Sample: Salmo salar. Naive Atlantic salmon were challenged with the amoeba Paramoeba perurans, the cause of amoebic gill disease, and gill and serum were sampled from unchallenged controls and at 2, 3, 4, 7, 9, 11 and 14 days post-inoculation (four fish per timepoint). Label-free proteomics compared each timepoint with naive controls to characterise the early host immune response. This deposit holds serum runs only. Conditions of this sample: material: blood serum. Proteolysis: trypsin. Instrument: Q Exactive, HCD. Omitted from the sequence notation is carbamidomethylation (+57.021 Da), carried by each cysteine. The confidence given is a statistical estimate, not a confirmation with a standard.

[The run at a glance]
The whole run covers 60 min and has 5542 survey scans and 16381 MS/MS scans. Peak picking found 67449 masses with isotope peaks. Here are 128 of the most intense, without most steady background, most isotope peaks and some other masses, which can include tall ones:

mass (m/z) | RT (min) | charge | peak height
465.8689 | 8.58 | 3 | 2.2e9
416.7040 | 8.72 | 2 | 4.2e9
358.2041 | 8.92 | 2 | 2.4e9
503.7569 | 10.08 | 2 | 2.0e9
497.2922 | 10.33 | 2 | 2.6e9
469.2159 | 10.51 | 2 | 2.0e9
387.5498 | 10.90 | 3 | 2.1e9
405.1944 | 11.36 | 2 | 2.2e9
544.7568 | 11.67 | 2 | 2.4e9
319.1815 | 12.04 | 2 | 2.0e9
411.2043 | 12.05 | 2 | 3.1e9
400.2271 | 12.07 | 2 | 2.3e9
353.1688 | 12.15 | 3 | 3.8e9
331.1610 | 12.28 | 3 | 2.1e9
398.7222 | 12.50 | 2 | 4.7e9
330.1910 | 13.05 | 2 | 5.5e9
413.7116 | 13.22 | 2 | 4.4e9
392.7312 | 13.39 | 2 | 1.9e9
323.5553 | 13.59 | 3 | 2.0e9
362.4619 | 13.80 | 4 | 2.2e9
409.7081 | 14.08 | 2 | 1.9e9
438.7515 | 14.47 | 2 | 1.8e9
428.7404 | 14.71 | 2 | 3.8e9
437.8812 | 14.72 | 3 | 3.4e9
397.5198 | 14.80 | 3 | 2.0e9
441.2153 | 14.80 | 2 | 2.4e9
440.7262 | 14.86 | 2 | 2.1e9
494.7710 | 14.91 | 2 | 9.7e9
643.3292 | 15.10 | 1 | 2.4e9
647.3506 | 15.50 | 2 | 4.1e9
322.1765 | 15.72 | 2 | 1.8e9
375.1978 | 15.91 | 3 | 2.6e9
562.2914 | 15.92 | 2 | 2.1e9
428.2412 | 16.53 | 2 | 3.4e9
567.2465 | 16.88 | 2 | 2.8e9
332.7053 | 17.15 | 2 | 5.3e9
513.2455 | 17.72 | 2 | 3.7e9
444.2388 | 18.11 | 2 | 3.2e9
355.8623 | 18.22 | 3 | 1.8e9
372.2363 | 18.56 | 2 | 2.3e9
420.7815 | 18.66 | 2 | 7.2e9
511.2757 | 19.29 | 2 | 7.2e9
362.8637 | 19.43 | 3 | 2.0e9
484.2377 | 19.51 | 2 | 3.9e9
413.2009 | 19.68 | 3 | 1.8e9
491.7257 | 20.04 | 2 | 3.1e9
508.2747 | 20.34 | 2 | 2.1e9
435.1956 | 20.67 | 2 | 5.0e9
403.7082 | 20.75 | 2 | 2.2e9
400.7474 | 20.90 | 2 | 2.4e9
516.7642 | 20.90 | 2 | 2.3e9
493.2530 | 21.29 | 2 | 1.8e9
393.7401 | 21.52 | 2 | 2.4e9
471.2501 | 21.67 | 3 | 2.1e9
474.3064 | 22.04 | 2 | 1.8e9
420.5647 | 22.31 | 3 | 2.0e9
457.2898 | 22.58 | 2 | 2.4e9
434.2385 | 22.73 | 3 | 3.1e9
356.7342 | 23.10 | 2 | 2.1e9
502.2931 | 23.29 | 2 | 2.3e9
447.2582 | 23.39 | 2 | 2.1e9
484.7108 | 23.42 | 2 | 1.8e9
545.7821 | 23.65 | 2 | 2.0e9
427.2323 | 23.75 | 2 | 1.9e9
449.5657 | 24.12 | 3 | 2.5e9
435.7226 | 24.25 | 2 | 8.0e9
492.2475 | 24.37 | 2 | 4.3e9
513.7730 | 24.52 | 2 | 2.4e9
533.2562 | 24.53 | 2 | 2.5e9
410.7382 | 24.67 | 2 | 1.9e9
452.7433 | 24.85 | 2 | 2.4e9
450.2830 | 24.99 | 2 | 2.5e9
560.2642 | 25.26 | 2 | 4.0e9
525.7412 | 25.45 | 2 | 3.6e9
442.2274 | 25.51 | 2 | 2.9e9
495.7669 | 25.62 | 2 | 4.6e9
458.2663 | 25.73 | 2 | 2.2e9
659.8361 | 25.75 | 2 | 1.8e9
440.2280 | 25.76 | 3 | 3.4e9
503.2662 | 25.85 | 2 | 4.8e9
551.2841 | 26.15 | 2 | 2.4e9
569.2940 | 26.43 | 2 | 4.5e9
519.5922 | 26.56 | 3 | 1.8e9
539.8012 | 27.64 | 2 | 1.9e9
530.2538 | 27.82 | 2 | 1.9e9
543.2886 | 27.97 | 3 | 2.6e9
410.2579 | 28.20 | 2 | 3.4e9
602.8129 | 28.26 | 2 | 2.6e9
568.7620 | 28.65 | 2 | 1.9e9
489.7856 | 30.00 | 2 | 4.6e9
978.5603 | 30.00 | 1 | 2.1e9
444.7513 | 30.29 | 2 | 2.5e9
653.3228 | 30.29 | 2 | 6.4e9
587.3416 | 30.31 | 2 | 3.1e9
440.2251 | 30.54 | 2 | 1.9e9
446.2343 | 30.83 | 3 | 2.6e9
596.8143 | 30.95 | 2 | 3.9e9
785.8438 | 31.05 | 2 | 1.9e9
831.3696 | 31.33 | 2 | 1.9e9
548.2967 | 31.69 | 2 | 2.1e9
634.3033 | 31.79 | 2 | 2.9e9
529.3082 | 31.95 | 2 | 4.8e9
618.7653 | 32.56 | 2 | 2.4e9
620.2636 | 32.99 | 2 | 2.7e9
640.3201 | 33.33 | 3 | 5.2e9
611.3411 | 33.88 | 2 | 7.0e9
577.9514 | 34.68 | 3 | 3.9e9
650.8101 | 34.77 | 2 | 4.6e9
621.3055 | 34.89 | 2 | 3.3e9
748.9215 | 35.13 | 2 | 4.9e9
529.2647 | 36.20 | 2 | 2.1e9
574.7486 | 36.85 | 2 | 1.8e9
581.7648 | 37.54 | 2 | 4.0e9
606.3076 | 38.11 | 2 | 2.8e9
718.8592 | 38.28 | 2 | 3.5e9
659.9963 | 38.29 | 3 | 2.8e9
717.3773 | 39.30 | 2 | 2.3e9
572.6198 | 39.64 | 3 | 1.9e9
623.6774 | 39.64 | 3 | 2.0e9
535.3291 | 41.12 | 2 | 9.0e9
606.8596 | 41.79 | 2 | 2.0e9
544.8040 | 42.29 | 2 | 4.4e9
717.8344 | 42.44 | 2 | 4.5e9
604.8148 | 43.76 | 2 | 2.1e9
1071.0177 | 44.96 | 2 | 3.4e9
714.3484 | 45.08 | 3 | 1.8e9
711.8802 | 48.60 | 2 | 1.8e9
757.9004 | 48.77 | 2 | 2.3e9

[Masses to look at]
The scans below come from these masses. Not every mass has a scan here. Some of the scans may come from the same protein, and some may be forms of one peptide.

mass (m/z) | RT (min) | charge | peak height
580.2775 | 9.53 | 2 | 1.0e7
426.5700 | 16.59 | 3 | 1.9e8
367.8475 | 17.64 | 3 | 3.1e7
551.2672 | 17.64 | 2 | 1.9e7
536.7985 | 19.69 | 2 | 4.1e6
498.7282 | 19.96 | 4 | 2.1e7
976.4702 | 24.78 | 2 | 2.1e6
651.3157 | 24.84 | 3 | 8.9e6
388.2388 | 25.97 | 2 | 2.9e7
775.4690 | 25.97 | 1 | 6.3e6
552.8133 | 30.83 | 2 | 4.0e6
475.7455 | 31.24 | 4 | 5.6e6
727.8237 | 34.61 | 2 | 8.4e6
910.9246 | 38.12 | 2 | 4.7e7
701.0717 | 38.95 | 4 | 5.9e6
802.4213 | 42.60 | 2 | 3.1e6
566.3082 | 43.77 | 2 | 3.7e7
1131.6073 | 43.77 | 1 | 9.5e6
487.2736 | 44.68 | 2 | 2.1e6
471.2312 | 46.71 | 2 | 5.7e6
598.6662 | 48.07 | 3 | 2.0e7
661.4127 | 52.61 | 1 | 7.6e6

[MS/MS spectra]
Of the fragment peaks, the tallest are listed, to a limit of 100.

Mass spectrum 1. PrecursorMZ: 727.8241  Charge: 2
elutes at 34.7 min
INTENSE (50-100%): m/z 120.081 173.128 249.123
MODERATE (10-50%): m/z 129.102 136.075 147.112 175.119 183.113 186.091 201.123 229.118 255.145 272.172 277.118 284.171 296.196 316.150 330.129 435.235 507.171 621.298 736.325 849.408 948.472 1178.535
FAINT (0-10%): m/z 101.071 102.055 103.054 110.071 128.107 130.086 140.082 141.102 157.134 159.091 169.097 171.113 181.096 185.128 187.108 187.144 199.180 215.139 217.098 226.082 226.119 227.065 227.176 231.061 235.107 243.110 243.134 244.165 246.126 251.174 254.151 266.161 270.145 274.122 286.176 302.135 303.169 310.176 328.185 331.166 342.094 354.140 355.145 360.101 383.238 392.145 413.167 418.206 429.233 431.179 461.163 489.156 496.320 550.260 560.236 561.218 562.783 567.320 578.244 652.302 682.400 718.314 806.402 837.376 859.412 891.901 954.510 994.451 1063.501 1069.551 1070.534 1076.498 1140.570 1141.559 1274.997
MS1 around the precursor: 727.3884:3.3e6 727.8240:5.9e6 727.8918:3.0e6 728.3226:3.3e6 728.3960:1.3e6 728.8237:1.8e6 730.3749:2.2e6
Best match: FEDDVLDADYPR
ID confidence: confident, 99%
From: Vitronectin b isoform X1 (vtnb, A0ABM3EP01)
Annotated peaks: 102.06 is imm. E; 120.08 is imm. F; 136.08 is imm. Y; 175.12 is y1; 201.12 is int. LD-CO; 229.12 is int. LD; 231.06 is int. DD; 249.12 is a2; 255.15 is y2-NH3; 272.17 is y2; 277.12 is b2; 328.19 is int. DVL; 330.13 is int. DDV; 342.09 is int. EDD-H2O; 360.10 is int. EDD; 392.15 is b3; 418.21 is y3-NH3; 435.24 is y3; 489.16 is b4-H2O; 507.17 is b4; 550.26 is y4; 621.30 is y5; 718.31 is y6-H2O; 736.33 is y6; 849.41 is y7; 948.47 is y8; 1063.50 is y9; 1178.54 is y10

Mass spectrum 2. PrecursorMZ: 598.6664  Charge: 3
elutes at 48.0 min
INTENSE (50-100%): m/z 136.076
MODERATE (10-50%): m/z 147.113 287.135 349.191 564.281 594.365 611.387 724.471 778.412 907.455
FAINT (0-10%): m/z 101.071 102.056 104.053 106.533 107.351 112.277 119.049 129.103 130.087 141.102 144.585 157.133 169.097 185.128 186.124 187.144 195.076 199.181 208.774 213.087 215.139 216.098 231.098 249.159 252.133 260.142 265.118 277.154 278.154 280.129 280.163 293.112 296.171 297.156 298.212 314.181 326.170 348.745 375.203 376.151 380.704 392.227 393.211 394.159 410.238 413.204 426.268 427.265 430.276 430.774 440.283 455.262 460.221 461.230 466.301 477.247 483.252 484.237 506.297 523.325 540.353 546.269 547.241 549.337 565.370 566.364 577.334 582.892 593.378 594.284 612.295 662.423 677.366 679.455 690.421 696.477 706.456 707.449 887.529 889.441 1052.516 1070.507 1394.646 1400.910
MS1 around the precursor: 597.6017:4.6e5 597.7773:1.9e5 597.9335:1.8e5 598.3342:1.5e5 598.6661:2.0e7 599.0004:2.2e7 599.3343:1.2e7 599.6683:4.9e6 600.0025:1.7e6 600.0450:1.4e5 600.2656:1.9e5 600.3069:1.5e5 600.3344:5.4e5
Best match: unassigned

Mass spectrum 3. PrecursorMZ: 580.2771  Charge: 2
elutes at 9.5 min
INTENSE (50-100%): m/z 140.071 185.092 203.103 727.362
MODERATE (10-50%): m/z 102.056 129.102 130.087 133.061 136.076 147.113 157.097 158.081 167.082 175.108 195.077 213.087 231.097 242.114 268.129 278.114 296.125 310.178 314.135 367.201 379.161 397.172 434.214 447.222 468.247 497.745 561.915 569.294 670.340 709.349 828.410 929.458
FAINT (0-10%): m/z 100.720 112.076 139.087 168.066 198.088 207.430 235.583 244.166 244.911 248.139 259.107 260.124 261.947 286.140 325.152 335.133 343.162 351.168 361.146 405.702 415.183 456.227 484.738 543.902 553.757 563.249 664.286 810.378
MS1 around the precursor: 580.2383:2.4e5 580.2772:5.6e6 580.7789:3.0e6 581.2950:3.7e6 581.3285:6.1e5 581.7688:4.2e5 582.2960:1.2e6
Best match: ETTTGTTTGYK
ID confidence: confident, 99%
From: Complement component C7 (CO7, B5X0R1)
Annotated peaks: 102.06 is a1; 129.10 is y1-H2O; 130.09 is y1-NH3; 136.08 is imm. Y; 147.11 is y1; 203.10 is a2; 213.09 is b2-H2O; 231.10 is b2; 242.11 is int. TTG-H2O; 260.12 is int. TTG; 310.18 is y2; 314.14 is b3-H2O; 367.20 is y3; 405.70 is y8-H2O(2+); 415.18 is b4-H2O; 456.23 is y9-H2O(2+); 468.25 is y4; 569.29 is y5; 670.34 is y6; 709.35 is y7-H2O; 727.36 is y7; 828.41 is y8; 929.46 is y9

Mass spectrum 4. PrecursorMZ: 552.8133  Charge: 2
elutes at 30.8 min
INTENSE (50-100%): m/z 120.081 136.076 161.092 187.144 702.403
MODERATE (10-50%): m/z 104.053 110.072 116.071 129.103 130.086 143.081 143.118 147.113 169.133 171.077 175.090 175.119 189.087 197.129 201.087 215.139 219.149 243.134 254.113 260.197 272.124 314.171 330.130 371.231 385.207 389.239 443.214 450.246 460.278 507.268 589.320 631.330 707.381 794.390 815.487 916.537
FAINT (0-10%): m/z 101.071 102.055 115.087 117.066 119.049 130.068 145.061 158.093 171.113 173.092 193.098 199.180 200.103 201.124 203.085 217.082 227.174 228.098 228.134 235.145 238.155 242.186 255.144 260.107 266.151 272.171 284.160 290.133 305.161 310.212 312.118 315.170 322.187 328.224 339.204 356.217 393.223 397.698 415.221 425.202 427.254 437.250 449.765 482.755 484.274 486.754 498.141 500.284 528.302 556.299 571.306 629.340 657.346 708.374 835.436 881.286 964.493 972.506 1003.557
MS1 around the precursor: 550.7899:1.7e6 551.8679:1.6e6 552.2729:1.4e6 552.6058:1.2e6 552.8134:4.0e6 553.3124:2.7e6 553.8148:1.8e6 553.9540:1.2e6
Best match: TSTLLEAELK
ID confidence: confident, 99%
From: Saxitoxin and tetrodotoxin-binding protein 2 (LOC106604696, A0A1S3RTD1)
Annotated peaks: 102.06 is imm. E; 129.10 is y1-H2O; 130.09 is y1-NH3; 147.11 is y1; 161.09 is a2; 171.08 is b2-H2O; 189.09 is b2; 242.19 is y2-H2O; 260.20 is y2; 272.12 is b3-H2O; 290.13 is b3; 310.21 is int. TLL-H2O; 312.12 is int. EAE-H2O; 314.17 is int. LEA; 328.22 is int. TLL; 330.13 is int. EAE; 356.22 is int. LLE; 371.23 is y3-H2O; 385.21 is b4-H2O; 389.24 is y3; 427.25 is int. LLEA; 443.21 is int. LEAE; 449.77 is y8-H2O(2+); 460.28 is y4; 571.31 is y5-H2O; 589.32 is y5; 702.40 is y6; 815.49 is y7; 916.54 is y8

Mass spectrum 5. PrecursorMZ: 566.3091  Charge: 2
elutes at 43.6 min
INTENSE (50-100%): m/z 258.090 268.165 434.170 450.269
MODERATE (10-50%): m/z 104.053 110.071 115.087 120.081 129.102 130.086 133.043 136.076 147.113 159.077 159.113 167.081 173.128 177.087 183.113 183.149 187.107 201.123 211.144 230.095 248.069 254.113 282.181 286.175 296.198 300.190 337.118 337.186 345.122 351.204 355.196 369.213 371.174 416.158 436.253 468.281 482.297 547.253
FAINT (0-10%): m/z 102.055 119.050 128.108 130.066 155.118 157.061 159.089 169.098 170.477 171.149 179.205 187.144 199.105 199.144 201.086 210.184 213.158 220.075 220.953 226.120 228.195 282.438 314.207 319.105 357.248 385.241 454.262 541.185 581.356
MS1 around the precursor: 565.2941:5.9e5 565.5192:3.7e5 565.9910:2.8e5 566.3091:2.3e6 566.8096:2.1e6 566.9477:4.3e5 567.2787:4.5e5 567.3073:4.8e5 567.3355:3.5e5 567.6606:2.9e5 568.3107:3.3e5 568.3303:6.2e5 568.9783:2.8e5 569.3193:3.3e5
Best match: VSVVSILPCSA
ID confidence: confident, 99%
From: Complement component C7 (CO7, B5X0R1)
Annotated peaks: 133.04 is imm. C(cam); 159.08 is y2-H2O; 159.11 is a2; 169.10 is b2-H2O; 177.09 is y2; 187.11 is b2; 268.17 is b3-H2O; 282.18 is int. VSI-H2O; 286.18 is b3; 296.20 is int. SIL-H2O; 300.19 is int. VSI; 314.21 is int. SIL; 319.11 is y3-H2O; 337.12 is y3; 345.12 is int. PCS; 357.25 is a4; 371.17 is int. LPC; 385.24 is b4; 416.16 is y4-H2O; 434.17 is y4; 454.26 is b5-H2O; 547.25 is y5

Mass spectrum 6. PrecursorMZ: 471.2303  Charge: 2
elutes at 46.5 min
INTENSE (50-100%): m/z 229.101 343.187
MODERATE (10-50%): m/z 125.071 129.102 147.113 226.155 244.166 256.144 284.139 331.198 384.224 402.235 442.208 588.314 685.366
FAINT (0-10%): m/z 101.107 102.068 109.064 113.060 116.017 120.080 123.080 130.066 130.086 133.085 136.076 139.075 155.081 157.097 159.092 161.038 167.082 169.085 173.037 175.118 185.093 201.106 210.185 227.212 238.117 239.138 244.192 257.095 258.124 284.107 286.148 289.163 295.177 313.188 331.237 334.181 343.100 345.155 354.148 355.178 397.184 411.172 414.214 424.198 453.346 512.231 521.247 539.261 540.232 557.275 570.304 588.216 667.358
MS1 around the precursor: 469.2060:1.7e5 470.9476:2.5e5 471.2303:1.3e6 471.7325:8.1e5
Best match: unassigned

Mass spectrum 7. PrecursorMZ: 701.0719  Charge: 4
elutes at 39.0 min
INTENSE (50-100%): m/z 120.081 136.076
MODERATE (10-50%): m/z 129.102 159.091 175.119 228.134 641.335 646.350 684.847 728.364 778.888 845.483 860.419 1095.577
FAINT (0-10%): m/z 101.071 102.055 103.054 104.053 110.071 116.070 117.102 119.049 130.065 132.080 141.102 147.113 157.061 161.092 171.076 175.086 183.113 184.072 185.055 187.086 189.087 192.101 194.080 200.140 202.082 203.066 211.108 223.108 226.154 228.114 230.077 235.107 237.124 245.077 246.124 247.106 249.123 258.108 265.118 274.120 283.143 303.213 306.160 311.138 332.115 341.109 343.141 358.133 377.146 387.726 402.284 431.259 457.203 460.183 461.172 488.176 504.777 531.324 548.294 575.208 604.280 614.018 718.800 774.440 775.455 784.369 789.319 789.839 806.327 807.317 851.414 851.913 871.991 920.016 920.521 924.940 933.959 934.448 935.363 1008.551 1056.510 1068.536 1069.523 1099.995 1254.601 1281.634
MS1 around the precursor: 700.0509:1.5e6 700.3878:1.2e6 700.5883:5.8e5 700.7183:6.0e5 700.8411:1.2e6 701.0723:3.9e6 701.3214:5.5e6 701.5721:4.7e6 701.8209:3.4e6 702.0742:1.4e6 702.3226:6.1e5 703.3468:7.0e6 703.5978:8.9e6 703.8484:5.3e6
Best match: VQNDFSDEFYTSSWSYAKDEVKR
ID confidence: confident, 99%
From: Complement component C7 (CO7, B5X0R1)
Annotated peaks: 101.07 is imm. Q; 102.06 is imm. E; 120.08 is imm. F; 136.08 is imm. Y; 159.09 is imm. W; 161.09 is int. TS-CO; 171.08 is int. TS-H2O; 175.12 is y1; 185.06 is int. SD-H2O; 189.09 is int. TS; 200.14 is a2; 202.08 is int. ND-CO; 203.07 is int. SD; 211.11 is b2-NH3; 228.13 is b2; 230.08 is int. ND; 235.11 is int. FS; 237.12 is int. YT-CO; 245.08 is int. DE; 246.12 is int. SW-CO; 247.11 is int. YT-H2O; 265.12 is int. YT; 274.12 is int. SW; 283.14 is int. FY-CO; 303.21 is y2; 311.14 is int. FY; 358.13 is int. QND; 377.15 is int. NDF; 387.73 is y6(2+); 402.28 is y3; 457.20 is b4; 504.78 is y8(2+); 531.32 is y4; 548.29 is y9(2+); 641.34 is y10(2+); 646.35 is y5; 684.85 is y11(2+); 728.36 is y12(2+); 774.44 is y6; 778.89 is y13(2+); 806.33 is b7; 845.48 is y7; 851.41 is y14-H2O(2+); 851.91 is y14-NH3(2+); 860.42 is y14(2+); 924.94 is y15-H2O(2+); 933.96 is y15(2+); 1008.55 is y8; 1095.58 is y9

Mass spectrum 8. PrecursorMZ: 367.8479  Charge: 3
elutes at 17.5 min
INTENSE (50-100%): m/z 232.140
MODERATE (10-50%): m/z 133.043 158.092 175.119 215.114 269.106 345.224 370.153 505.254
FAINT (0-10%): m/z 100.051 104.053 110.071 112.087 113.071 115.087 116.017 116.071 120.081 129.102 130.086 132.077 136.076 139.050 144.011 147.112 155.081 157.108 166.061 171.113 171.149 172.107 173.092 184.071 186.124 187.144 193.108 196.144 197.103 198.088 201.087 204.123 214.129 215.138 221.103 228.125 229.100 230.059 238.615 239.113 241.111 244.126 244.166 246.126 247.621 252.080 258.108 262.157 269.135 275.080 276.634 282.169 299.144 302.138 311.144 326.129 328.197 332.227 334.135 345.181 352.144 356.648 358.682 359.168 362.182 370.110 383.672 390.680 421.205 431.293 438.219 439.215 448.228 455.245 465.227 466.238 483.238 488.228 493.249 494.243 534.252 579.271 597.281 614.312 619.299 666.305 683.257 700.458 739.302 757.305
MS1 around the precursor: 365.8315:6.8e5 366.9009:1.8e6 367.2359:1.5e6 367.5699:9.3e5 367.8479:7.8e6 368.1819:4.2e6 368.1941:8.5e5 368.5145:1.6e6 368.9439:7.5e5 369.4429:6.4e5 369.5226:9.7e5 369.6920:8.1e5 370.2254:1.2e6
Best match: MHTLNCLGR
ID confidence: confident, 99%
From: Complement component C7 (CO7, B5X0R1)
Annotated peaks: 104.05 is imm. M; 110.07 is imm. H; 112.09 is imm. R-NH3; 133.04 is imm. C(cam); 157.11 is y1-H2O; 158.09 is y1-NH3; 171.11 is int. LG; 175.12 is y1; 187.14 is int. TL-CO; 214.13 is y2-H2O; 215.11 is y2-NH3; 215.14 is int. TL; 221.10 is int. HT-H2O; 232.14 is y2; 239.11 is int. HT; 241.11 is a2; 269.11 is b2; 275.08 is int. NC; 299.14 is b5(2+); 328.20 is y3-NH3; 345.22 is y3; 352.14 is b3-H2O; 370.15 is b3; 455.25 is a4; 465.23 is b4-H2O; 466.24 is int. HTLN; 483.24 is b4; 488.23 is y4-NH3; 505.25 is y4; 579.27 is b5-H2O; 597.28 is b5; 619.30 is y5; 739.30 is b6-H2O; 757.31 is b6

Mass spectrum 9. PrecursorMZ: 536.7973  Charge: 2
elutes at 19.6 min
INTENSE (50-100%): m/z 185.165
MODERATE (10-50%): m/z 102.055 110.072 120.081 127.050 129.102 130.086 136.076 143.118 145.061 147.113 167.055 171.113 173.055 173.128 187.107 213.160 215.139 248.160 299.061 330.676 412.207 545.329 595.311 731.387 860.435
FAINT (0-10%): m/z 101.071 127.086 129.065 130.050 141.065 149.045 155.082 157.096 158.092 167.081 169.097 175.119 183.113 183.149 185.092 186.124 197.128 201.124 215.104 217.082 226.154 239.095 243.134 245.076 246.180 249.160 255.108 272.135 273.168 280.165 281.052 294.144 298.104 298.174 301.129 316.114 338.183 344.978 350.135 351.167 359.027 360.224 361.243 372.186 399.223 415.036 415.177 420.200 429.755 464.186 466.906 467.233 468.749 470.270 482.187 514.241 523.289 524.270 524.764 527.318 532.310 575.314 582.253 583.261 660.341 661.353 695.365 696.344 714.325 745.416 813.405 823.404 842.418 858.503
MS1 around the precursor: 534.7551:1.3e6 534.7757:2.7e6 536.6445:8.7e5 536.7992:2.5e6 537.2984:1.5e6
Best match: VIEGEPSITK
ID confidence: probable, 95%
From: Periostin isoform X1 (postna, A0ABM3CHZ7)
Annotated peaks: 102.06 is imm. E; 129.10 is y1-H2O; 130.09 is y1-NH3; 147.11 is y1; 185.17 is a2; 213.16 is b2; 248.16 is y2; 273.17 is y5(2+); 280.17 is int. PSI-H2O; 298.10 is int. EGE-H2O; 298.17 is int. PSI; 316.11 is int. EGE; 361.24 is y3; 399.22 is b4; 527.32 is y5-H2O; 545.33 is y5; 731.39 is y7; 842.42 is y8-H2O; 860.44 is y8

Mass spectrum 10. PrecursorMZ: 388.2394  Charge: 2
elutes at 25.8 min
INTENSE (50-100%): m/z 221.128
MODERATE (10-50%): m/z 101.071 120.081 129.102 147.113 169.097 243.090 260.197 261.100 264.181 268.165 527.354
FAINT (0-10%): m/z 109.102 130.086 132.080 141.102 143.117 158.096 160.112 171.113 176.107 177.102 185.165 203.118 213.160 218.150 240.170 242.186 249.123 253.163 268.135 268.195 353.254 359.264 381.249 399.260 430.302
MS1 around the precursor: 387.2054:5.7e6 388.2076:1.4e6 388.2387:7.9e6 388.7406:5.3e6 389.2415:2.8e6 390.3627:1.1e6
Best match: TFPAVIK
ID confidence: confident, 99%
From: Complement component C7 (CO7, B5X0R1)
Annotated peaks: 120.08 is imm. F; 129.10 is y1-H2O; 130.09 is y1-NH3; 141.10 is int. PA-CO; 143.12 is int. AV-CO; 147.11 is y1; 169.10 is int. PA; 171.11 is int. AV; 185.17 is int. VI-CO; 213.16 is int. VI; 221.13 is a2; 242.19 is y2-H2O; 249.12 is b2; 260.20 is y2; 264.18 is y5(2+); 268.17 is int. PAV; 359.26 is y3; 381.25 is int. PAVI; 430.30 is y4; 527.35 is y5

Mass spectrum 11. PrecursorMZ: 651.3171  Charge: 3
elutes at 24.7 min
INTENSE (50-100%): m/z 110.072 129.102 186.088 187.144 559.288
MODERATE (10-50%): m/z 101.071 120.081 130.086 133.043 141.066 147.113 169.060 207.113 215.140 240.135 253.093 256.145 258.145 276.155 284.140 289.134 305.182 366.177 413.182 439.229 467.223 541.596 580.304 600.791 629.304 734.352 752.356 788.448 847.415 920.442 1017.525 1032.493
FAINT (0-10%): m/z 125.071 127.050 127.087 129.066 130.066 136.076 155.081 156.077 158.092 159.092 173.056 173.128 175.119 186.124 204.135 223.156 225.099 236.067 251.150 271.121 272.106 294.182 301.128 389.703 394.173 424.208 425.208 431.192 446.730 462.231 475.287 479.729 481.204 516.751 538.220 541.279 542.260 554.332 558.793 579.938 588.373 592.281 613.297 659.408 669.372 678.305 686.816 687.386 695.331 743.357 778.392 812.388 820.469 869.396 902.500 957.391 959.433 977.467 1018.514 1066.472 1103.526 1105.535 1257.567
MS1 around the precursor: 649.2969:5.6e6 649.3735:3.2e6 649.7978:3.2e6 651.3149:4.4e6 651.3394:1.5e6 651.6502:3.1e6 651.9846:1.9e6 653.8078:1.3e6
Best match: TLDHLDGPAGQCKPWEK
ID confidence: confident, 99%
From: Complement component C7 (CO7, B5X0R1)
Annotated peaks: 101.07 is imm. Q; 110.07 is imm. H; 127.09 is int. GP-CO; 129.07 is int. AG; 129.10 is y1-H2O; 130.07 is y2-NH3(2+); 130.09 is y1-NH3; 133.04 is imm. C(cam); 147.11 is y1; 155.08 is int. GP; 159.09 is imm. W; 173.06 is int. DG; 187.14 is a2; 215.14 is b2; 223.16 is int. HL-CO; 225.10 is int. DH-CO; 251.15 is int. HL; 253.09 is int. DH; 256.15 is int. PW-CO; 258.15 is y2-H2O; 276.16 is y2; 284.14 is int. PW; 289.13 is int. CK; 366.18 is int. LDH; 413.18 is int. PWE; 424.21 is y6(2+); 425.21 is b8(2+); 439.23 is a4; 462.23 is y3; 467.22 is b4; 479.73 is y7-NH3(2+); 481.20 is int. DHLD; 516.75 is y8(2+); 541.28 is y4-H2O; 541.60 is y14(3+); 542.26 is y4-NH3; 559.29 is y4; 579.94 is y15(3+); 580.30 is b5; 592.28 is y10-NH3(2+); 600.79 is y10(2+); 629.30 is y11(2+); 669.37 is y5-H2O; 678.31 is y12-NH3(2+); 686.82 is y12(2+); 687.39 is y5; 695.33 is b6; 734.35 is b7-H2O; 743.36 is y13(2+); 752.36 is b7; 847.42 is y6; 869.40 is y15(2+); 920.44 is b9; 977.47 is b10; 1032.49 is y8; 1103.53 is y9; 1105.54 is b11
Likely co-fragmented peptide: ANVDNEALGLTGK/2 at m/z 651.34, with 186.09 is b2; 204.14 is y2; 305.18 is y3; 475.29 is y5; 588.37 is y6; 659.41 is y7; 788.45 is y8; 1017.53 is y10

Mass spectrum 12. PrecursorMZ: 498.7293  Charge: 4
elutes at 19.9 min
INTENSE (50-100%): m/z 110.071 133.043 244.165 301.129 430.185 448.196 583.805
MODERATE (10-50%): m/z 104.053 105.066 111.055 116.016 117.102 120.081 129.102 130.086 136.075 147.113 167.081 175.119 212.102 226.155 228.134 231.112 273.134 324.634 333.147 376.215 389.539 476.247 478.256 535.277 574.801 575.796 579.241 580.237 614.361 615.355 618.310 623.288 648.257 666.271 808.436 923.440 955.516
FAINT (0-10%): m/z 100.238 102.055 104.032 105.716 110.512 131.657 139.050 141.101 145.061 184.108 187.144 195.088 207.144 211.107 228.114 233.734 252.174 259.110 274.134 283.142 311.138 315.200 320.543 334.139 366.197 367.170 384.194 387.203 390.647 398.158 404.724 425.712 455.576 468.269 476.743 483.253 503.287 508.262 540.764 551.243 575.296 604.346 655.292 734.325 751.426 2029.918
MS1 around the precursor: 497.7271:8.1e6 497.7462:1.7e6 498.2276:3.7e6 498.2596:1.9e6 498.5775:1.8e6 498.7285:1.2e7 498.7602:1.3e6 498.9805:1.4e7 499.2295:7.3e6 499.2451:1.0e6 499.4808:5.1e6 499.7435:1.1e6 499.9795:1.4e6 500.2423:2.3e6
Best match: unknown

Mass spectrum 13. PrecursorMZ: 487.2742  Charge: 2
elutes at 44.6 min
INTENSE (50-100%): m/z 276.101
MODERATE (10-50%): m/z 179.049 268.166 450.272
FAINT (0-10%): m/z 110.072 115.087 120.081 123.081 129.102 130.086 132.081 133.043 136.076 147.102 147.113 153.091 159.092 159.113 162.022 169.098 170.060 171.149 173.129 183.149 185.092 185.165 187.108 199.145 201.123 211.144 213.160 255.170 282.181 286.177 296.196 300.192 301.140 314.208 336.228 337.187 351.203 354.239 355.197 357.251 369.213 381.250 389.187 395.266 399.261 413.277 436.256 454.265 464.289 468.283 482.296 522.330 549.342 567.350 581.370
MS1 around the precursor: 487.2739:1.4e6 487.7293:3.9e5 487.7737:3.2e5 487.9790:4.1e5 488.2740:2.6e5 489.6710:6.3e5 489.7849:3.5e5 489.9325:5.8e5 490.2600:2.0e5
Compared with scan 5, the neutral mass is about 158.07 Da lighter. Recurring here: that scan's b2 and b3. Moved by the same mass: scan 5's y3 to 179.05 (y1 here), y4 to 276.10 (y2 here), y5 to 389.19 (y3 here).
Best match: VSVVSILPC
ID confidence: confident, 98%
From: Complement component C7 (CO7, B5X0R1)
Annotated peaks: 133.04 is imm. C(cam); 159.11 is a2; 169.10 is b2-H2O; 171.15 is int. VV-CO; 173.13 is int. SI-CO; 179.05 is y1; 183.15 is int. LP-CO; 187.11 is b2; 199.15 is int. VV; 201.12 is int. SI; 211.14 is int. LP; 268.17 is b3-H2O; 276.10 is y2; 282.18 is int. VSI-H2O; 286.18 is b3; 296.20 is int. SIL-H2O; 300.19 is int. VSI; 314.21 is int. SIL; 389.19 is y3; 399.26 is int. VVSI; 413.28 is int. VSIL; 454.27 is b5-H2O; 567.35 is b6-H2O

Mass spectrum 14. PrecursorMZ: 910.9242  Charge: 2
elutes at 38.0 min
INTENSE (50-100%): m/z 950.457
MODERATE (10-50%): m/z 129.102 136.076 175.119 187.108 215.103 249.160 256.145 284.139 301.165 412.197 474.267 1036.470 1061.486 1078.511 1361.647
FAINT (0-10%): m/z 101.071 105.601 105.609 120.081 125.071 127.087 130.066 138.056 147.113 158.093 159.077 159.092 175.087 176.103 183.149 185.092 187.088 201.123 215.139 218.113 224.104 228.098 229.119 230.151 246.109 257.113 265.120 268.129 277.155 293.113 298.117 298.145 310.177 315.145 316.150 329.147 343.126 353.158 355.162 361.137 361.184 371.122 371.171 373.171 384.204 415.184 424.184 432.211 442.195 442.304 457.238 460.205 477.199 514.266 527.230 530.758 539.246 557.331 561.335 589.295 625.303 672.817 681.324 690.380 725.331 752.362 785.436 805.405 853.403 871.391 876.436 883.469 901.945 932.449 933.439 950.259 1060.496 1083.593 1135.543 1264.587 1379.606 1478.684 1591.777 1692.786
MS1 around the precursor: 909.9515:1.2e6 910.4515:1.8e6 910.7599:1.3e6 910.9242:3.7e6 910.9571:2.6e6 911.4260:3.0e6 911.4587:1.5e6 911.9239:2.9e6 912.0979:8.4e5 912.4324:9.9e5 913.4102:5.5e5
Best match: DVTGSPWQPTYDIGER
ID confidence: confident, 99%
From: Complement component C7 (CO7, B5X0R1)
Annotated peaks: 101.07 is imm. Q; 136.08 is imm. Y; 158.09 is y1-NH3; 159.08 is int. TG; 159.09 is imm. W; 175.12 is y1; 185.09 is int. SP; 187.11 is a2; 201.12 is int. VT; 215.10 is b2; 228.10 is int. TGS-H2O; 229.12 is int. DI; 246.11 is int. TGS; 256.15 is int. PW-CO; 265.12 is int. TY; 284.14 is int. PW; 298.15 is b3-H2O; 315.15 is int. WQ; 316.15 is b3; 353.16 is int. SPW-H2O; 355.16 is b4-H2O; 361.18 is y3; 371.17 is int. SPW; 373.17 is b4; 412.20 is int. PWQ; 415.18 is int. DIGE; 432.21 is a5; 442.20 is b5-H2O; 457.24 is y4-NH3; 460.21 is b5; 474.27 is y4; 477.20 is int. PTYD; 530.76 is y9-H2O(2+); 539.25 is b6-H2O; 589.30 is y5; 672.82 is y11-NH3(2+); 681.32 is y11(2+); 725.33 is b7-H2O; 752.36 is y6; 853.40 is y7; 871.39 is b8; 932.45 is y8-H2O; 933.44 is y8-NH3; 950.46 is y8; 1060.50 is y9-H2O; 1061.49 is y9-NH3; 1078.51 is y9; 1264.59 is y10; 1361.65 is y11
Likely co-fragmented peptide: KTLVDEVCADESVLSR/2 at m/z 910.96, with 230.15 is b2; 442.30 is b4; 557.33 is b5; 561.34 is y5; 690.38 is y6; 785.44 is b7; 805.41 is y7; 876.44 is y8; 1036.47 is y9; 1135.54 is y10; 1379.61 is y12; 1478.68 is y13

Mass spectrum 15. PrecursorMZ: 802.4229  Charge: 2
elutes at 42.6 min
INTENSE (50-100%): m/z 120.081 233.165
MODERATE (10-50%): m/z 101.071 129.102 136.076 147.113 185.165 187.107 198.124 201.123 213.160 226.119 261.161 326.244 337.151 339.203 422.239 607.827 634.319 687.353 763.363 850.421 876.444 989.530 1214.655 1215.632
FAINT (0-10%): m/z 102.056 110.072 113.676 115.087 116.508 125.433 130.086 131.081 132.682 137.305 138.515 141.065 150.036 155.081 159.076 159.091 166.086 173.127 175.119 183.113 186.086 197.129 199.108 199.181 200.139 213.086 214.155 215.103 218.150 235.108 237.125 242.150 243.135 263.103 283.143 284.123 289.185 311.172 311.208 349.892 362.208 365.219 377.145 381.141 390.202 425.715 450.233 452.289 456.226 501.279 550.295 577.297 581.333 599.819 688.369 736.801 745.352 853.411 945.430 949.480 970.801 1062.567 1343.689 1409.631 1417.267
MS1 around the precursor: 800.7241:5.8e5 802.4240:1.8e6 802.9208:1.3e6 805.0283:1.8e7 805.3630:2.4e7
Best match: FIEPQIIEGPDFAK
ID confidence: confident, 99%
From: Periostin isoform X1 (postna, A0ABM3CHZ7)
Annotated peaks: 101.07 is imm. Q; 102.06 is imm. E; 120.08 is imm. F; 129.10 is y1-H2O; 130.09 is y1-NH3; 147.11 is y1; 155.08 is int. GP; 198.12 is int. PQ-CO; 200.14 is y2-H2O; 201.12 is y2-NH3; 213.09 is int. PD; 214.16 is int. QI-CO; 218.15 is y2; 226.12 is int. PQ; 233.17 is a2; 235.11 is int. DF-CO; 242.15 is int. QI; 243.14 is int. IE; 261.16 is b2; 263.10 is int. DF; 284.12 is int. EGP; 339.20 is int. PQI; 362.21 is a3; 365.22 is y3; 390.20 is b3; 452.29 is int. PQII; 550.30 is y10-H2O(2+); 577.30 is y5; 581.33 is int. PQIIE; 607.83 is y11(2+); 634.32 is y6; 745.35 is y7-H2O; 763.36 is y7; 876.44 is y8; 989.53 is y9; 1214.66 is y11; 1343.69 is y12

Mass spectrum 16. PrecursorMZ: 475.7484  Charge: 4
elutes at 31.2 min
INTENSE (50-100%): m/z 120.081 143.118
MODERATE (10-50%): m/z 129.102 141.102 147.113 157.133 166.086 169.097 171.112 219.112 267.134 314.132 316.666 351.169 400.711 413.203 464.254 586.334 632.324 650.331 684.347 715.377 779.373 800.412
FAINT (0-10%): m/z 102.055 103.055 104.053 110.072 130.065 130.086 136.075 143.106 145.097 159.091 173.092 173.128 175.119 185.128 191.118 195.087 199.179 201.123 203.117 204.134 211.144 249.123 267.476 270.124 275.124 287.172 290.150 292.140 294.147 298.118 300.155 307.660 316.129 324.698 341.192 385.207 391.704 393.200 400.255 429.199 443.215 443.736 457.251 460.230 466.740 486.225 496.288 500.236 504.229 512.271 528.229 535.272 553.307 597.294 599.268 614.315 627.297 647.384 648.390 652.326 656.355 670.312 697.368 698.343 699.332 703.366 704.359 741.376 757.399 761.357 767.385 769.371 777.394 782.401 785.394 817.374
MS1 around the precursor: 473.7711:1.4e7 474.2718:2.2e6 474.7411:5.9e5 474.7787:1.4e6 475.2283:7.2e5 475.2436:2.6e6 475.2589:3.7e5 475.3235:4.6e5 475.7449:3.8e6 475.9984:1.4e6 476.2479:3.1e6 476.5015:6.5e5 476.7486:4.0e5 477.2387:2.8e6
Best match: VPTDVDAAFAIPAPGHHGK
ID confidence: confident, 99%
From: Vitronectin b isoform X1 (vtnb, A0ABM3EP01)
Annotated peaks: 110.07 is imm. H; 120.08 is imm. F; 129.10 is y1-H2O; 130.09 is y1-NH3; 147.11 is y1; 204.13 is y2; 267.48 is y8(3+); 290.15 is int. AAF; 292.14 is int. PGH; 314.13 is int. PTD; 316.67 is y6(2+); 341.19 is y3; 385.21 is a4; 400.71 is y8(2+); 413.20 is b4; 429.20 is int. PGHH; 457.25 is y9(2+); 460.23 is int. PAPGH; 512.27 is b5; 528.23 is int. PTDVD; 535.27 is y5; 599.27 is int. PTDVDA; 627.30 is b6; 632.32 is y6; 703.37 is y7; 741.38 is a8; 769.37 is b8; 800.41 is y8

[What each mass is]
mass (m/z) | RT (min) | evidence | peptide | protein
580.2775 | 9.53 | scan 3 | ETTTGTTTGYK | CO7
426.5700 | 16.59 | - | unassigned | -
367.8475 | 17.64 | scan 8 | MHTLNCLGR | CO7
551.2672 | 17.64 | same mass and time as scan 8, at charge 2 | MHTLNCLGR | CO7
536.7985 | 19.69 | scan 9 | VIEGEPSITK | postna
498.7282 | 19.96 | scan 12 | unassigned | -
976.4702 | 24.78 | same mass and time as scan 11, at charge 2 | TLDHLDGPAGQCKPWEK | CO7
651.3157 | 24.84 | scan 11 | TLDHLDGPAGQCKPWEK | CO7
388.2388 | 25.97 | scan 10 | TFPAVIK | CO7
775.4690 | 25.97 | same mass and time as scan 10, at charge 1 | TFPAVIK | CO7
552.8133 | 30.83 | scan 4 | TSTLLEAELK | Saxitoxin and tetrodotoxin-binding protein 2 (A0A1S3RTD1)
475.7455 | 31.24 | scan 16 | VPTDVDAAFAIPAPGHHGK | vtnb
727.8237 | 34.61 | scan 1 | FEDDVLDADYPR | vtnb
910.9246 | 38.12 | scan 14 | DVTGSPWQPTYDIGER | CO7
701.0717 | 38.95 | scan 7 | VQNDFSDEFYTSSWSYAKDEVKR | CO7
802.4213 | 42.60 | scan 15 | FIEPQIIEGPDFAK | postna
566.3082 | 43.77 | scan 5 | VSVVSILPCSA | CO7
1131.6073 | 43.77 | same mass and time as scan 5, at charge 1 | VSVVSILPCSA | CO7
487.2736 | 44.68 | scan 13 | VSVVSILPC | CO7
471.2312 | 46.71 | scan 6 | unassigned | -
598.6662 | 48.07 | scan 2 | unassigned | -
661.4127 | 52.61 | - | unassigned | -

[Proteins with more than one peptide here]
- Scans 1 and 16: 2 peptides of Vitronectin b isoform X1 (vtnb, A0ABM3EP01). These scans cover residues 203-214 and 223-241 of its 469 residues.
- Scans 3, 5, 7, 8, 10, 11, 13 and 14: 8 peptides of Complement component C7 (CO7, B5X0R1). These scans cover residues 195-228, 409-415, 637-652, 692-708, 746-754 and 835-845 of its 845 residues.
- Scans 9 and 15: 2 peptides of Periostin isoform X1 (postna, A0ABM3CHZ7). These scans cover residues 770-779 and 845-858 of its 945 residues.